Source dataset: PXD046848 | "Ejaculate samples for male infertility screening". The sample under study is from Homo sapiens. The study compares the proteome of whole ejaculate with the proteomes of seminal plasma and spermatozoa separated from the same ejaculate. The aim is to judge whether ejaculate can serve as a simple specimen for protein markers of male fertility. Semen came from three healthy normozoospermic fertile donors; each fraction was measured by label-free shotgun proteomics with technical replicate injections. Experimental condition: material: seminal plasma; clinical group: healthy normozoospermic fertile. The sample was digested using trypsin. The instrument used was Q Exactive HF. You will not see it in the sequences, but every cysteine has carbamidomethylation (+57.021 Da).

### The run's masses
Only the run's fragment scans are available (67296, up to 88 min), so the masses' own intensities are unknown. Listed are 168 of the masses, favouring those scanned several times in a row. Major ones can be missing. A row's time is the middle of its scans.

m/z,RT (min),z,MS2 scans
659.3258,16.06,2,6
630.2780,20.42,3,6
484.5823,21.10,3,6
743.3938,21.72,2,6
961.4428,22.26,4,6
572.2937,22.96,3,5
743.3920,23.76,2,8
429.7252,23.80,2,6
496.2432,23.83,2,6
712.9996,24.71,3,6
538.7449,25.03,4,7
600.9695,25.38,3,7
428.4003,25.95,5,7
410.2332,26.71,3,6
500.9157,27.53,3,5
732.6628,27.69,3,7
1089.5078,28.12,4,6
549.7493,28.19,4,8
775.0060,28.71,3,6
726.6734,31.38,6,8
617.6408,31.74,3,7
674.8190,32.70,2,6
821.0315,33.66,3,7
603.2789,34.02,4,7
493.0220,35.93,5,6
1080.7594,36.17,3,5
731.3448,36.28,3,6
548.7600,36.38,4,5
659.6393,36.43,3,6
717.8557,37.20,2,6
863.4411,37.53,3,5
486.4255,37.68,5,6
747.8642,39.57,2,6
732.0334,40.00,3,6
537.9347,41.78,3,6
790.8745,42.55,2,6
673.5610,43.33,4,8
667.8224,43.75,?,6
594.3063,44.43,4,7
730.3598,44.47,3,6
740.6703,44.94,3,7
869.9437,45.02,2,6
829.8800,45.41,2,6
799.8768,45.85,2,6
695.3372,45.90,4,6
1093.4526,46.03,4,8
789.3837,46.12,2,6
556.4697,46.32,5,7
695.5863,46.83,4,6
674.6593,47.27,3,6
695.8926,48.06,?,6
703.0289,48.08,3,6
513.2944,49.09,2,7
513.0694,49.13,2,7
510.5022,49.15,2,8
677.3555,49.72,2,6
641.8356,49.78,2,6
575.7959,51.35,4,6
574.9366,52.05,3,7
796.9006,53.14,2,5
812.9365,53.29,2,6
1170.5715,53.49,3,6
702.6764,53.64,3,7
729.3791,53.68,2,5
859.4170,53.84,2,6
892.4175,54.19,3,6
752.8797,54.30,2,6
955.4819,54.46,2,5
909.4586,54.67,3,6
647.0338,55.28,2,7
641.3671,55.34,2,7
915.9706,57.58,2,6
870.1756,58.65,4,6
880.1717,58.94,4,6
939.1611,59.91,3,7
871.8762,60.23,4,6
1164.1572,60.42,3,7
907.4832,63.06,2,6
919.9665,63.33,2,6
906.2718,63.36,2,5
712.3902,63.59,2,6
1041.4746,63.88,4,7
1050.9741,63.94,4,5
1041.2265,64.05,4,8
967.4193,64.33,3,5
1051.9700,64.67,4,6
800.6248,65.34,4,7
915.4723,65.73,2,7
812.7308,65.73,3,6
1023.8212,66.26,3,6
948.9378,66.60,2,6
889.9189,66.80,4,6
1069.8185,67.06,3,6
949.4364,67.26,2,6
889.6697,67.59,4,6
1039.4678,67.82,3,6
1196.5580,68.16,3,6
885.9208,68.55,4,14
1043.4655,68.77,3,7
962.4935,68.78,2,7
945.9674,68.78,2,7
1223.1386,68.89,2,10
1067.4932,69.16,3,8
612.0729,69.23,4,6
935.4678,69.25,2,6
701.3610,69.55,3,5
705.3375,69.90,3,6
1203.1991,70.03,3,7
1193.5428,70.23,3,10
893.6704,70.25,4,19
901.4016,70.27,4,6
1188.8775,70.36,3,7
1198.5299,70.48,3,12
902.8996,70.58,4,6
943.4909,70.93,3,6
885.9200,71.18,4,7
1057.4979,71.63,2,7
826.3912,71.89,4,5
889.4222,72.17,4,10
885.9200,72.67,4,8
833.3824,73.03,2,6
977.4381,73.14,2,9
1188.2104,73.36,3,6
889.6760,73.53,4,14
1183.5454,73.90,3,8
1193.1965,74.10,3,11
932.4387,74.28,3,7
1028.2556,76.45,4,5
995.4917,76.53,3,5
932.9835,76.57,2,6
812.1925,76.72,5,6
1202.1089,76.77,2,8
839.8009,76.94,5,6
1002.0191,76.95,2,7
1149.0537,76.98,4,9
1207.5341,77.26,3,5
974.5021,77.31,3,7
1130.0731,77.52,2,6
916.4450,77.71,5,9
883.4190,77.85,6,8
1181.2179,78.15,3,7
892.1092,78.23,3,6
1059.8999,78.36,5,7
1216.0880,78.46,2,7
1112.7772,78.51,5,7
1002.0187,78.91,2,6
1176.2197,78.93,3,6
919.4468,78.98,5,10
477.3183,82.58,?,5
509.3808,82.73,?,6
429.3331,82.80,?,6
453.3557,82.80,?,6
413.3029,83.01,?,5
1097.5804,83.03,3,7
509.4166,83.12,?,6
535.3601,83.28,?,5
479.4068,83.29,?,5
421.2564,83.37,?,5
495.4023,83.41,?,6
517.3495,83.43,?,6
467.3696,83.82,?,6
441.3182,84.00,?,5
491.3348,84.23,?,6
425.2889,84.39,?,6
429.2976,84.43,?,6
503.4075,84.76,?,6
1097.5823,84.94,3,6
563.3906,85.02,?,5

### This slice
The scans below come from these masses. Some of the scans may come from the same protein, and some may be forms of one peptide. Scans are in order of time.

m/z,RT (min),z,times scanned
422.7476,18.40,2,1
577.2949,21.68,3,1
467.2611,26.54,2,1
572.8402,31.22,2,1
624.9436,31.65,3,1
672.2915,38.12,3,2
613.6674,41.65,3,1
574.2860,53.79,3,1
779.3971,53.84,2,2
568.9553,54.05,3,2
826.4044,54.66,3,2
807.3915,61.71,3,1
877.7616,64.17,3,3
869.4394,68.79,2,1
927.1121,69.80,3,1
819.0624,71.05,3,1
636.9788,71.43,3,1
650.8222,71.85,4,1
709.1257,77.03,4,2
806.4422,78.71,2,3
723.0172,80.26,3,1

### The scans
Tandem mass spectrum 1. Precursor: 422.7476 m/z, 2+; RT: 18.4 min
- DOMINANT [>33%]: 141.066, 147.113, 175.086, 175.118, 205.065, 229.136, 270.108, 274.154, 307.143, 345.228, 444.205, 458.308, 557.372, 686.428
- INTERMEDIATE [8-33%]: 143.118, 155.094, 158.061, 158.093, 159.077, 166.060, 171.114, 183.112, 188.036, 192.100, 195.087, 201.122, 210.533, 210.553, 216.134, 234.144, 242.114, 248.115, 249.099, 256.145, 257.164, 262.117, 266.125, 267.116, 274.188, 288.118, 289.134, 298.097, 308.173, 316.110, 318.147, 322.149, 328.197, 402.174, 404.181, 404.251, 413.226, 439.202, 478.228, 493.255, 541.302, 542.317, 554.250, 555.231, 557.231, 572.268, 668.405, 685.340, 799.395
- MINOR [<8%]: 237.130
Likeliest peptide: GTEVLAVR
Reliability: very strong, 99%
Protein: Nucleotide exchange factor SIL1 (SIL1, Q9H173)
Peak annotations:
141.066,b2-H2O
158.093,y1-NH3
159.077,b2
175.118,y1
257.164,y2-NH3
270.108,b3-H2O
274.188,y2
288.118,b3
328.197,y3-NH3
345.228,y3
458.308,y4
557.372,y5
668.405,y6-H2O
686.428,y6

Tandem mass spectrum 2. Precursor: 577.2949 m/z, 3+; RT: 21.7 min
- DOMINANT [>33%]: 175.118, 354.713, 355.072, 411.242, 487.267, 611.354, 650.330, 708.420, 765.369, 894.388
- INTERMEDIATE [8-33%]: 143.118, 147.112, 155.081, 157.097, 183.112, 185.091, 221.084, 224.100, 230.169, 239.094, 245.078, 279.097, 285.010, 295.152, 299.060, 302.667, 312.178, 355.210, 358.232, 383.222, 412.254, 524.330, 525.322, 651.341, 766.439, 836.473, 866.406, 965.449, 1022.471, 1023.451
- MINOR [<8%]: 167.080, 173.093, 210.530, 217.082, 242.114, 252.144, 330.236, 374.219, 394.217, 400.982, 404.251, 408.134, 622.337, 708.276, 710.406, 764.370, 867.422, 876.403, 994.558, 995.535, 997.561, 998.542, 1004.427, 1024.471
Likeliest peptide: TKQEYDEAGPSIVHR
Reliability: strong, 90%
Protein: Actin, alpha skeletal muscle (ACTA1, P68133)
Peak annotations:
155.081,internal GP
157.097,internal PS-CO
167.080,internal PS-H2O
175.118,y1
185.091,internal PS
217.082,internal DE-CO
242.114,internal GPS
245.078,internal DE
279.097,internal YD
295.152,y2-NH3
312.178,y2
354.713,y6^2
374.219,y7-H2O^2
383.222,y7^2
394.217,y3-NH3
411.242,y3
524.330,y4
611.354,y5
708.420,y6
836.473,y8
894.388,b7
1004.427,b9-H2O

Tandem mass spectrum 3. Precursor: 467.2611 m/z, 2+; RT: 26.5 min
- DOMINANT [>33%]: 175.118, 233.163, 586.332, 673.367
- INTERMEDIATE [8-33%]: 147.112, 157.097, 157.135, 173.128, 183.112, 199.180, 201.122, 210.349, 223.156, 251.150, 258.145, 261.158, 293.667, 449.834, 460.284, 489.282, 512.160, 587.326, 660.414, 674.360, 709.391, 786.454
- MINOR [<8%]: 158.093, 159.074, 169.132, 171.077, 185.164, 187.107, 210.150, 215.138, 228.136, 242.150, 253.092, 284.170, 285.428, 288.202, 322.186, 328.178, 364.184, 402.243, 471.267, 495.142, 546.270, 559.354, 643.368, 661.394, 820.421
Likeliest peptide: FLSPSNLR
Reliability: very strong, 99%
Protein: Metalloreductase STEAP4 (STEAP4, Q687X5)
Peak annotations:
158.093,y1-NH3
173.128,internal LS-CO
175.118,y1
183.112,internal LS-H2O
201.122,internal LS
233.163,a2
261.158,b2
288.202,y2
293.667,y5^2
328.178,y6-H2O^2
402.243,y3
471.267,y4-H2O
489.282,y4
586.332,y5
673.367,y6
786.454,y7

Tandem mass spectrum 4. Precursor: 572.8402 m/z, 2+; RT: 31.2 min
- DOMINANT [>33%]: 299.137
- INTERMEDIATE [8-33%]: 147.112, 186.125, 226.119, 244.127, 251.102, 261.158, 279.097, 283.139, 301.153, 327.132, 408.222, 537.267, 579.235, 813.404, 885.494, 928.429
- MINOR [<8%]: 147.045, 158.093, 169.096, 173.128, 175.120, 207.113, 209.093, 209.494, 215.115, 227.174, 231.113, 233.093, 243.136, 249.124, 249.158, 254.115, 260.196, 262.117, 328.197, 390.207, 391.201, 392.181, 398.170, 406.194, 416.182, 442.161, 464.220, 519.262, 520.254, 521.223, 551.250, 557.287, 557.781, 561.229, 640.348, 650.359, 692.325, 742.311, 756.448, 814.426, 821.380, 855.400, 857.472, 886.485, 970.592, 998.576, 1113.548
Likeliest peptide: LFRPIEELK
Reliability: strong, 90%
Protein: Nucleotide exchange factor SIL1 (SIL1, Q9H173)
Peak annotations:
147.112,y1
260.196,y2
261.158,b2
756.448,b6
885.494,b7
998.576,b8

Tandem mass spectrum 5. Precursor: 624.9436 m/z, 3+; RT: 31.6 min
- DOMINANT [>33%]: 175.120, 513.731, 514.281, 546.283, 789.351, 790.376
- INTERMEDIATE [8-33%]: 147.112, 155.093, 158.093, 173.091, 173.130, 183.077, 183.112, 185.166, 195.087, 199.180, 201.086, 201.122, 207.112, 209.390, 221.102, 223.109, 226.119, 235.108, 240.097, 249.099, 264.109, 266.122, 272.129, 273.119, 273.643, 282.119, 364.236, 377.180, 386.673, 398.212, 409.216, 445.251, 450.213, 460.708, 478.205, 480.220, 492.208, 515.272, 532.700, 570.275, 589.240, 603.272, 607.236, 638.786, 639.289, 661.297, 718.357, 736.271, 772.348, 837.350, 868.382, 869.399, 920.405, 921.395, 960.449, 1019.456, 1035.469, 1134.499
Likeliest peptide: unassigned

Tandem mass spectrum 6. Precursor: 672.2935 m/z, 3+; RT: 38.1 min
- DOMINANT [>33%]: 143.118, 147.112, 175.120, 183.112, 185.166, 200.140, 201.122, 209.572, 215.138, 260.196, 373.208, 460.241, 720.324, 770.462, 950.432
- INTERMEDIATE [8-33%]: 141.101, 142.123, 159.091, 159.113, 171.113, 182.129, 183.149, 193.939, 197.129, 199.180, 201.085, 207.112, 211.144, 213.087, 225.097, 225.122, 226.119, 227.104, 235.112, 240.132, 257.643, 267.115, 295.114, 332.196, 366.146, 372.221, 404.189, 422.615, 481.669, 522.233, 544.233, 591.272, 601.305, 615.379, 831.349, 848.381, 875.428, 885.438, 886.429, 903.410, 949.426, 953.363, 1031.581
Likeliest peptide: M[Oxidation]FAEEEAELTQEMSPEK
Reliability: very strong, 99%
Protein: Nucleotide exchange factor SIL1 (SIL1, Q9H173)
Peak annotations:
147.112,y1
267.115,a2
295.114,b2
366.146,b3
373.208,y3
460.241,y4
591.272,y5
720.324,y6
831.349,y7-NH3
848.381,y7
949.426,y8
953.363,b8

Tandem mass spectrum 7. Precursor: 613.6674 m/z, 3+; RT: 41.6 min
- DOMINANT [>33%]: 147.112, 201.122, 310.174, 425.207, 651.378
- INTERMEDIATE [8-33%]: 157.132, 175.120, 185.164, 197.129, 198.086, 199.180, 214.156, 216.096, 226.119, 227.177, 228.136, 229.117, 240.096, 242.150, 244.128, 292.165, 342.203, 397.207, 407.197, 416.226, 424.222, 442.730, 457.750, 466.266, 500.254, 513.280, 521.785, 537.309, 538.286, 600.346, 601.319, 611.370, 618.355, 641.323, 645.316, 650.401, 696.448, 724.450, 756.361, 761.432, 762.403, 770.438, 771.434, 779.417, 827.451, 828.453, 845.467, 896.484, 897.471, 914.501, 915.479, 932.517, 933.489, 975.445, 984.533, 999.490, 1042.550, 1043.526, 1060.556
Likeliest peptide: unknown

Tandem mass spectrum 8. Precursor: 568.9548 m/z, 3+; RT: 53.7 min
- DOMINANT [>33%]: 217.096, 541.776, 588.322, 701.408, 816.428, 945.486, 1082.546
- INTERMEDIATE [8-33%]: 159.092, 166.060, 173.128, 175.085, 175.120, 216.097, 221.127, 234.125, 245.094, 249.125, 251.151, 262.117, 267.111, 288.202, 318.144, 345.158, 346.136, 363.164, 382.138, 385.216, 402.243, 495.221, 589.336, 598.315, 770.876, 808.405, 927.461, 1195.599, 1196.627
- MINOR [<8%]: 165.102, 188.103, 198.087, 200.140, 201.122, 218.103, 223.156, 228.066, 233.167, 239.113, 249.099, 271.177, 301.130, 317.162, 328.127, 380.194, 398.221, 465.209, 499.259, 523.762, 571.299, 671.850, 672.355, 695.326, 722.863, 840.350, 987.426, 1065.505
Likeliest peptide: FNTFIHEDIWNIR
Reliability: very strong, 99%
Protein: Ribonuclease 4 (RNASE4, P34096)
Peak annotations:
159.092,imm. W
175.120,y1
188.103,internal NT-CO
198.087,internal NT-H2O
216.097,internal NT
221.127,internal TF-CO
223.156,internal IH-CO
234.125,a2
245.094,b2-NH3
249.125,internal TF
251.151,internal IH
262.117,b2
271.177,y2-NH3
288.202,y2
301.130,internal WN
345.158,b3-H2O
346.136,b3-NH3
363.164,b3
380.194,internal IHE
382.138,internal HED
385.216,y3-NH3
398.221,internal FIH
402.243,y3
495.221,internal IHED
541.776,y8^2
571.299,y4-NH3
588.322,y4
598.315,y9^2
671.850,y10^2
672.355,y10^2 isotope
701.408,y5
770.876,y12-NH3^2
816.428,y6
927.461,y7-H2O
945.486,y7
987.426,b8-NH3
1065.505,y8-NH3
1082.546,y8
1195.599,y9

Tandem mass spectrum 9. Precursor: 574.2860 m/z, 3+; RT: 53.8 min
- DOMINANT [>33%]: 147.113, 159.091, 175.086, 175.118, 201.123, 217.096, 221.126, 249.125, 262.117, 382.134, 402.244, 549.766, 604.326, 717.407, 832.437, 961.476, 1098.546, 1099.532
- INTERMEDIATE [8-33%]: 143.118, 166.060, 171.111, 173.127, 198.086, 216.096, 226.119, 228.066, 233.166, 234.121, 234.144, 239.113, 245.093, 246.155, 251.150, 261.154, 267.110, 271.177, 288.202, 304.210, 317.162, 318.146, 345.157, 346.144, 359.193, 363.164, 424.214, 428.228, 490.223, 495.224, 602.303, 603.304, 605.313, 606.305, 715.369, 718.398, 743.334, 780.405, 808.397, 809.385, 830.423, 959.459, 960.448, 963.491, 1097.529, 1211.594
Relative to scan 8, this peptide measures about 15.99 Da heavier. Recurring here: scan 8's b2, b3, y1, y2 and y3. Moved by the same mass: that scan's y4 to 604.326, y5 to 717.407, y6 to 832.437, y7 to 961.476, y8 to 1098.546.
Likeliest peptide: FNTFIHEDIW[Oxidation]NIR
Reliability: strong, 90%
Protein: Ribonuclease 4 (RNASE4, P34096)
Peak annotations:
159.091,imm. W
175.118,y1
198.086,internal NT-H2O
216.096,internal NT
234.121,a2
239.113,internal HE-CO
245.093,b2-NH3
251.150,internal IH
262.117,b2
267.110,internal HE
271.177,y2-NH3
288.202,y2
345.157,b3-H2O
346.144,b3-NH3
363.164,b3
382.134,internal HED
402.244,y3
549.766,y8^2
604.326,y4
605.313,b5-H2O
606.305,y9^2
717.407,y5
743.334,b6-NH3
832.437,y6
961.476,y7
1098.546,y8
1099.532,b9-H2O
1211.594,y9

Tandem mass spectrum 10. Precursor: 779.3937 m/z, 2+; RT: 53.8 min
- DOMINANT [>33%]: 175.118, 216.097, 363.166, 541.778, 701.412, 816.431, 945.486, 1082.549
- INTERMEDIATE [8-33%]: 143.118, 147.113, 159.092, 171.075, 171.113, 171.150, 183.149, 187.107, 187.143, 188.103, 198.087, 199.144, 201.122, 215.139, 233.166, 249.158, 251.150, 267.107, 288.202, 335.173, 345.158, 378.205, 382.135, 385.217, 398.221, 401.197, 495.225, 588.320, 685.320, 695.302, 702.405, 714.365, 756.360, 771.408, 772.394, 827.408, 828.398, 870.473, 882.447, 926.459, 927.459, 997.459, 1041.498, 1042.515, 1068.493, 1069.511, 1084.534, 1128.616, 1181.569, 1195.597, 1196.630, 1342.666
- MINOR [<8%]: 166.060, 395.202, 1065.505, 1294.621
Relative to scan 8, this peptide measures about 147.07 Da lighter. The peaks in common include that scan's y1, y2, y4, y5, y6, y7, y8 and y8^2. Shifted by that mass: scan 8's b3 to 216.097 (b2 here).
Likeliest peptide: NTFIHEDIWNIR
Reliability: very strong, 99%
Protein: Ribonuclease 4 (RNASE4, P34096)
Peak annotations:
159.092,imm. W
175.118,y1
188.103,a2
198.087,b2-H2O
216.097,b2
251.150,internal IH
267.107,internal HE
288.202,y2
335.173,a3
345.158,b3-H2O
363.166,b3
382.135,internal HED
385.217,y3-NH3
398.221,internal FIH
541.778,y8^2
588.320,y4
701.412,y5
816.431,y6
927.459,y7-H2O
945.486,y7
1065.505,y8-NH3
1082.549,y8
1342.666,y10

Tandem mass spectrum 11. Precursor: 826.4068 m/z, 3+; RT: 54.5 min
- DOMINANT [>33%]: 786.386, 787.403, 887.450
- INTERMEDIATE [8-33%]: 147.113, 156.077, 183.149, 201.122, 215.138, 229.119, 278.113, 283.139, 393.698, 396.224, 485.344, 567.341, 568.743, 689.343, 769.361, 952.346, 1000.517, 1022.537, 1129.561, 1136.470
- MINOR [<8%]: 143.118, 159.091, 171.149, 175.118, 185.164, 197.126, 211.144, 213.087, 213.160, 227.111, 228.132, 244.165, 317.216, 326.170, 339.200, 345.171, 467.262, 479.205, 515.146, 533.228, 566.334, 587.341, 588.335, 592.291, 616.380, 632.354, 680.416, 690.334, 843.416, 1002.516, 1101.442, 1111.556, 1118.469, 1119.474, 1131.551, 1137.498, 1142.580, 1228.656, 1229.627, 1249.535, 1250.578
Likeliest peptide: YNSATEGNDIALVEITPPISCGR
Reliability: very strong, 99%
Protein: Acrosin (ACR, P10323)
Peak annotations:
175.118,y1
183.149,internal PI-CO
185.164,internal LV-CO
197.126,internal IT-H2O
201.122,internal IS
211.144,internal PI
213.160,internal LV
215.138,internal IT
229.119,internal DI
278.113,b2
345.171,y6^2
393.698,y7^2
479.205,y4
592.291,y5
689.343,y6
769.361,y7-NH3
786.386,y7
887.450,y8
952.346,b9
1000.517,y9
1111.556,y10-H2O
1118.469,b11-H2O
1119.474,b11-NH3
1129.561,y10
1136.470,b11
1228.656,y11

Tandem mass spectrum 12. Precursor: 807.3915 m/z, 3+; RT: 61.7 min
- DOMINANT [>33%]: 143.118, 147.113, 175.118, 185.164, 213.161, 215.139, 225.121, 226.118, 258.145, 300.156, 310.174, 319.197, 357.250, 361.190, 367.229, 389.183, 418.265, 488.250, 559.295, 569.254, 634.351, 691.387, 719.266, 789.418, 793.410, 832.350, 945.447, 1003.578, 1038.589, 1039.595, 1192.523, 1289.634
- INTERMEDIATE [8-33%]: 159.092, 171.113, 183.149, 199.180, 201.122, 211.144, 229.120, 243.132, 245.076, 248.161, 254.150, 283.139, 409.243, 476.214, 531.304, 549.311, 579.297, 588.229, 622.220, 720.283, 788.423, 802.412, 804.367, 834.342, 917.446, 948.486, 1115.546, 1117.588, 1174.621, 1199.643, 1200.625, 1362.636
Likeliest peptide: PLGCCMILIGIDEEQGPQVYK
Reliability: very strong, 99%
Protein: Proteasome subunit alpha type-6 (PSMA6, P60900)
Peak annotations:
147.113,y1
183.149,a2
211.144,b2
283.139,internal QGP
310.174,y2
409.243,y3
488.250,internal PQVY
588.229,b5
634.351,y5
691.387,y6
719.266,b6
802.412,y7-NH3
832.350,b7
917.446,a8
945.447,b8
948.486,y8
1115.546,b10
1362.636,y12

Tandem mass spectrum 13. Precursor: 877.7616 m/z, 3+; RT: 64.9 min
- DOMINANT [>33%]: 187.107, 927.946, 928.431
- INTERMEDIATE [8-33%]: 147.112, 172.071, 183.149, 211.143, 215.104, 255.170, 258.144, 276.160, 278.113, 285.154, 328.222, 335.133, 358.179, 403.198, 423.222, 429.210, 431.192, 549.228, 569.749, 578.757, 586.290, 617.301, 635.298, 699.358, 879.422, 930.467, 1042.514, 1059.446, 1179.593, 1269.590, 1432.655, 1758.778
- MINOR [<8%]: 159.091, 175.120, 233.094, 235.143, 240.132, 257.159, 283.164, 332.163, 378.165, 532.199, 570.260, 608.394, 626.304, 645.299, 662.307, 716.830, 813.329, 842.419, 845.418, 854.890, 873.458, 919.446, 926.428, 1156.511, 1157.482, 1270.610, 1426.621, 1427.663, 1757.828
Likeliest peptide: QFNATTIPENDIEKTDPWFAHR selected as M+1
Reliability: very weak, 30%
Protein: Coagulation factor VIII (F8, P00451), if the peptide is right
Peak annotations:
159.091,imm. W
175.120,y1
635.298,y10-NH3^2
645.299,b6-H2O
873.458,b8
879.422,y14^2
919.446,y15-NH3^2
927.946,y15^2
1269.590,y10-NH3
1757.828,y14

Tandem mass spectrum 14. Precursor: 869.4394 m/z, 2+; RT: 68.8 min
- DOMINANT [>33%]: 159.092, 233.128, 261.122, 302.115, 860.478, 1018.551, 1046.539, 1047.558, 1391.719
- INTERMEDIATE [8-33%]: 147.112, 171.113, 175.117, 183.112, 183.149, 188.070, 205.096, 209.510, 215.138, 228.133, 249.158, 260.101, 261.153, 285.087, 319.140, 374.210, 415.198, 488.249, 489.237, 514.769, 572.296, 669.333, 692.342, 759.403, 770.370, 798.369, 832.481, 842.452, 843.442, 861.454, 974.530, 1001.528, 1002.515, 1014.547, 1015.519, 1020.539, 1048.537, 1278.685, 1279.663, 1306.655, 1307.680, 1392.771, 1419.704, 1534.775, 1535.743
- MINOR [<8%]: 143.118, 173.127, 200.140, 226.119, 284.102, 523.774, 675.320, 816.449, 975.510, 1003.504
Likeliest peptide: RPGIYTATWPYLNW
Reliability: very strong, 99%
Protein: Acrosin (ACR, P10323)
Peak annotations:
159.092,imm. W
205.096,y1
302.115,y2-NH3
319.140,y2
415.198,y3-NH3
488.249,internal PYLN
514.769,b9-H2O^2
523.774,b9^2
572.296,b10^2
675.320,y5-NH3
692.342,y5
759.403,b7
842.452,b8-H2O
843.442,b8-NH3
860.478,b8
1018.551,a9
1046.539,b9
1306.655,b11

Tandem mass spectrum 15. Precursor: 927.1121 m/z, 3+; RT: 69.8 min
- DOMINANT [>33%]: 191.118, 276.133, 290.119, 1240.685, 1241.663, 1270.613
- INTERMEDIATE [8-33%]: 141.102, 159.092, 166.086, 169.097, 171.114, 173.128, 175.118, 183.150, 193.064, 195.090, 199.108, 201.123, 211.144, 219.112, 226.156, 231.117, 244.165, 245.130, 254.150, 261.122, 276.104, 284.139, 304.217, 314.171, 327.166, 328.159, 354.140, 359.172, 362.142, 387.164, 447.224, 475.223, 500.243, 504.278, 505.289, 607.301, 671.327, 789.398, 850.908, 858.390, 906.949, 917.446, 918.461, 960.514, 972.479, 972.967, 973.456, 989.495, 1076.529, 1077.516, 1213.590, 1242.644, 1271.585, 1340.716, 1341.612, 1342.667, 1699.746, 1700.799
Likeliest peptide: AFGAGADFVMLGGMLAGHSESGGELIER
Reliability: strong, 90%
Protein: GMP reductase 2 (GMPR2, Q9P2T1)
Peak annotations:
175.118,y1
191.118,a2
219.112,b2
276.133,b3
354.140,internal HSE
475.223,b6
607.301,y11^2
671.327,y13^2
906.949,y18^2
972.479,y19^2
989.495,y9
1076.529,y10
1213.590,y11
1270.613,y12

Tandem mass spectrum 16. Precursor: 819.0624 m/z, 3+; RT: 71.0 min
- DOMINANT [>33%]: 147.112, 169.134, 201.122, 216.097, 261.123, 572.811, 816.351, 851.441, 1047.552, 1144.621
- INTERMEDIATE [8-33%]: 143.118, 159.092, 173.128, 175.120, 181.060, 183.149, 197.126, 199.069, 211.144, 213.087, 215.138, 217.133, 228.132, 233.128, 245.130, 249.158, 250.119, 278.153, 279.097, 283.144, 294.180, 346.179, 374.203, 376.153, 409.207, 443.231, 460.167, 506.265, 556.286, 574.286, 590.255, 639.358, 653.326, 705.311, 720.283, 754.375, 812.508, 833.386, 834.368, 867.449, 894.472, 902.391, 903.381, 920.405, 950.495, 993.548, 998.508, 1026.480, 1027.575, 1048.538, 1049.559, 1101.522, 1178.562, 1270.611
Likeliest peptide: SQEDPYLSIYDPPVPDFTIMK
Reliability: very strong, 99%
Protein: Mannose-6-phosphate isomerase (MPI, P34949)
Peak annotations:
147.112,y1
169.134,internal PV-CO
173.128,internal LS-CO
197.126,internal PV
199.069,b2-NH3
201.122,internal LS
213.087,internal DP
215.138,internal TI
216.097,b2
245.130,internal IM
261.123,y2-NH3
278.153,y2
279.097,internal YD
294.180,internal PPV
346.179,internal TIM
376.153,internal DPY
409.207,internal DPPV
460.167,b4
572.811,y10^2
574.286,internal PDFTI
639.358,y5
653.326,internal PPVPDF
720.283,b6
754.375,y6
816.351,b7-NH3
851.441,y7
902.391,b8-H2O
903.381,b8-NH3
920.405,b8
950.495,y8
998.508,y17^2
1047.552,y9
1144.621,y10

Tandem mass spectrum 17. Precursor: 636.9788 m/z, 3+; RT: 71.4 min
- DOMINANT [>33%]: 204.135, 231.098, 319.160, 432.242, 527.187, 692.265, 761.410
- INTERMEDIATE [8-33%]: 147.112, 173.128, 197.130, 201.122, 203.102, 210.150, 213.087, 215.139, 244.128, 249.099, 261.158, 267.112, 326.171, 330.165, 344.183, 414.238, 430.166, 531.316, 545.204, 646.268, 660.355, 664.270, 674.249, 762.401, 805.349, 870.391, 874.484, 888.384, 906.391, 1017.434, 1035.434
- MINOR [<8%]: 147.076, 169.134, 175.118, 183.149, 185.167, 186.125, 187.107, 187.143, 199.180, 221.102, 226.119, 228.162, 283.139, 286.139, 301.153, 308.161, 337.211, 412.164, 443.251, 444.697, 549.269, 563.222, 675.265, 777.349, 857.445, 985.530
Likeliest peptide: EHYDFLTELTEVLN[Deamidated]GK
Reliability: very strong, 99%
Protein: Metalloreductase STEAP4 (STEAP4, Q687X5)
Peak annotations:
147.112,y1
186.125,y2-H2O
187.107,y2-NH3
187.143,internal LT-CO
197.130,internal LT-H2O
203.102,internal TE-CO
204.135,y2
213.087,internal TE-H2O
215.139,internal LT
231.098,internal TE
249.099,b2-H2O
261.158,internal FL
267.112,b2
286.139,internal LN[Deamidated]G
319.160,y3
326.171,internal LTE-H2O
330.165,internal TEV
344.183,internal LTE
412.164,b3-H2O
430.166,b3
432.242,y4
443.251,internal LTEV
444.697,b7-H2O^2
527.187,b4-H2O
531.316,y5
545.204,b4
563.222,internal HYDF
660.355,y6
664.270,a5
674.249,b5-H2O
692.265,b5
761.410,y7
777.349,a6
805.349,b6
857.445,y8-NH3
874.484,y8
888.384,b7-H2O
906.391,b7
985.530,y9-H2O
1017.434,b8-H2O
1035.434,b8

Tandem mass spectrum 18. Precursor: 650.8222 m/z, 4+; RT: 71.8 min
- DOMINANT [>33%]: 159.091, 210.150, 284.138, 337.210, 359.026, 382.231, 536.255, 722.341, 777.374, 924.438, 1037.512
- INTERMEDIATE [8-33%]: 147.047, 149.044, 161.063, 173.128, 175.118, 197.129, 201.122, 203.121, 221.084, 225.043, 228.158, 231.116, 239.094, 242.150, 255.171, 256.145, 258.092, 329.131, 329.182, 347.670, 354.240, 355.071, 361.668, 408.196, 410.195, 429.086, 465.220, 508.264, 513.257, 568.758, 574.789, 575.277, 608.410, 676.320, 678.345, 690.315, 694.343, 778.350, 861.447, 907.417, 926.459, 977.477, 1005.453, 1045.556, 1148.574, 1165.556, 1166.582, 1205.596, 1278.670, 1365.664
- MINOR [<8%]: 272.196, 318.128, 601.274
Likeliest peptide: AAQHGAWPWMVSLQIFTYNSHR
Reliability: very strong, 99%
Protein: Acrosin (ACR, P10323)
Peak annotations:
159.091,imm. W
173.128,internal SL-CO
175.118,y1
201.122,internal SL
203.121,internal MV-CO
231.116,internal MV
242.150,internal LQ
256.145,internal WP-CO
284.138,internal WP
318.128,internal WM
329.182,internal SLQ
361.668,b7^2
408.196,b4
410.195,b8^2
465.220,b5
508.264,a6
513.257,y4
536.255,b6
568.758,b10^2
574.789,y9-NH3^2
601.274,internal PWMVS
676.320,y5
694.343,a7
722.341,b7
777.374,y6
907.417,y7-NH3
924.438,y7
1005.453,b9
1037.512,y8
1165.556,y9
1278.670,y10
1365.664,y11

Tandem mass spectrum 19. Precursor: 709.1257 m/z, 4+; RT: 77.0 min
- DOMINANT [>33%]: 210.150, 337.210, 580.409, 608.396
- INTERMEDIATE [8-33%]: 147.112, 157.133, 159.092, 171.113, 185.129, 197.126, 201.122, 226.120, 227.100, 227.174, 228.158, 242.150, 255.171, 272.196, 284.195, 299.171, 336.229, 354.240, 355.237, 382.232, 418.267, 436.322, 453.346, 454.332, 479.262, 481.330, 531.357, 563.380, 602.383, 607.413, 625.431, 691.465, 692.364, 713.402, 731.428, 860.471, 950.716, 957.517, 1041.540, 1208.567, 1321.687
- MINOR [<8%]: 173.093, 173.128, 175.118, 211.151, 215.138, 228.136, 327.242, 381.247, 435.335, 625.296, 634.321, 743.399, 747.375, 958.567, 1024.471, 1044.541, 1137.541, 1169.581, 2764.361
Likeliest peptide: LGLALNFSVFHYEIANSPEEAISLAK
Reliability: strong, 90%
Protein: 14-3-3 protein sigma (SFN, P31947)
Peak annotations:
147.112,y1
171.113,b2
201.122,y2-NH3
242.150,internal GLA
284.195,b3
299.171,internal ALN
355.237,b4
418.267,y4
479.262,y9^2
531.357,y5
602.383,y6
731.428,y7
860.471,y8
957.517,y9
1044.541,y10

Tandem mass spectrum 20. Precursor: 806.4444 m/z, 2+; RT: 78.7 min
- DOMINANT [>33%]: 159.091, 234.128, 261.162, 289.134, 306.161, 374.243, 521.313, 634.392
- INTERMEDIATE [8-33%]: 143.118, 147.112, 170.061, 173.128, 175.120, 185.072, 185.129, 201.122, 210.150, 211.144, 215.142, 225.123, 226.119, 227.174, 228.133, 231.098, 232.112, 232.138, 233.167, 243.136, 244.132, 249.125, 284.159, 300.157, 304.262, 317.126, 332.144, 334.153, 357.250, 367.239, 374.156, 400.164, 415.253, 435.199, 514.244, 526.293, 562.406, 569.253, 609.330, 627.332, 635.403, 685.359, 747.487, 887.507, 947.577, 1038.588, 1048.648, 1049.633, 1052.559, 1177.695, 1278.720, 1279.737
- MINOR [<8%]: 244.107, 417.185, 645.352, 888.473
Likeliest peptide: WFTETSIILFLNK
Reliability: very strong, 99%
Protein: Guanine nucleotide-binding protein G(i) subunit alpha-3 (GNAI3, P08754)
Peak annotations:
147.112,y1
159.091,imm. W
244.132,y2-NH3
306.161,a2
332.144,internal TET
334.153,b2
374.243,y3
415.253,internal TSII
417.185,b3-H2O
435.199,b3
521.313,y4
634.392,y5
747.487,y6
947.577,y8
1048.648,y9
1177.695,y10
1278.720,y11

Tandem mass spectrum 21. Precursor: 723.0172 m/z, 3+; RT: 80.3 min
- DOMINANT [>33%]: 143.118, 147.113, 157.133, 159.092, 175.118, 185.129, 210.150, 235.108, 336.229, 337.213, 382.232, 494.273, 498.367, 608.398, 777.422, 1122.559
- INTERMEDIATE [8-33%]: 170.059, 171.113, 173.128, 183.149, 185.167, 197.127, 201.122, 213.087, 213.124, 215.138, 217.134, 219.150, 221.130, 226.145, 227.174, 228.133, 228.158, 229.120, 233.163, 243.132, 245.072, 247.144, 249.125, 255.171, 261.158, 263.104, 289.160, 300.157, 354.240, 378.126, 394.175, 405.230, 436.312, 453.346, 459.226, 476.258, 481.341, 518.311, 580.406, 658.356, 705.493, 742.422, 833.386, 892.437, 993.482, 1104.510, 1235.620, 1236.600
Likeliest peptide: DFDELNVVIETDMQIMVR
Reliability: very strong, 99%
Protein: Nucleotide exchange factor SIL1 (SIL1, Q9H173)
Peak annotations:
175.118,y1
235.108,a2
263.104,b2
378.126,b3
405.230,y3
518.311,y4
777.422,y6
892.437,y7
993.482,y8
1104.510,y9-H2O
1235.620,y10

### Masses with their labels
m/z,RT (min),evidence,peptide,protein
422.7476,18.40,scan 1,GTEVLAVR,SIL1
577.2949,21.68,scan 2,TKQEYDEAGPSIVHR,ACTA1
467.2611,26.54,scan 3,FLSPSNLR,STEAP4
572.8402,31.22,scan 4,LFRPIEELK,SIL1
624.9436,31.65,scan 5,unknown,-
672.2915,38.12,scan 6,M[Oxidation]FAEEEAELTQEMSPEK,SIL1
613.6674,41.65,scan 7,unknown,-
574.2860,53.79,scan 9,FNTFIHEDIW[Oxidation]NIR,RNASE4
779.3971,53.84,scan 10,NTFIHEDIWNIR,RNASE4
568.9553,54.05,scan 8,FNTFIHEDIWNIR,RNASE4
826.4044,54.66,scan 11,YNSATEGNDIALVEITPPISCGR,ACR
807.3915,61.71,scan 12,PLGCCMILIGIDEEQGPQVYK,PSMA6
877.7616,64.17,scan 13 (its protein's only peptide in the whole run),QFNATTIPENDIEKTDPWFAHR selected as M+1 (only a guess),"F8, if the peptide is right (rests on one peptide)"
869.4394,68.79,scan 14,RPGIYTATWPYLNW,ACR
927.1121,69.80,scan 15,AFGAGADFVMLGGMLAGHSESGGELIER,GMPR2
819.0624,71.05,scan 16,SQEDPYLSIYDPPVPDFTIMK,MPI
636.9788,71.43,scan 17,EHYDFLTELTEVLN[Deamidated]GK,STEAP4
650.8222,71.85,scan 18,AAQHGAWPWMVSLQIFTYNSHR,ACR
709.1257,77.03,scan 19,LGLALNFSVFHYEIANSPEEAISLAK,SFN
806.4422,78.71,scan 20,WFTETSIILFLNK,GNAI3
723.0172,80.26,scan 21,DFDELNVVIETDMQIMVR,SIL1

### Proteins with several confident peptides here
- Scans 1, 4, 6 and 21: 4 peptides of Nucleotide exchange factor SIL1 (SIL1, Q9H173). These scans cover residues 160-168, 170-187, 324-331 and 344-360 of its 461 residues.
- Scans 3 and 17: 2 peptides of Metalloreductase STEAP4 (STEAP4, Q687X5). These scans cover residues 84-99 and 406-413 of its 459 residues.
- Scans 8, 9 and 10: 2 peptides of Ribonuclease 4 (RNASE4, P34096). These scans cover residues 70-82 of its 147 residues.
- Scans 11, 14 and 18: 3 peptides of Acrosin (ACR, P10323). These scans cover residues 48-69, 134-156 and 271-284 of its 421 residues.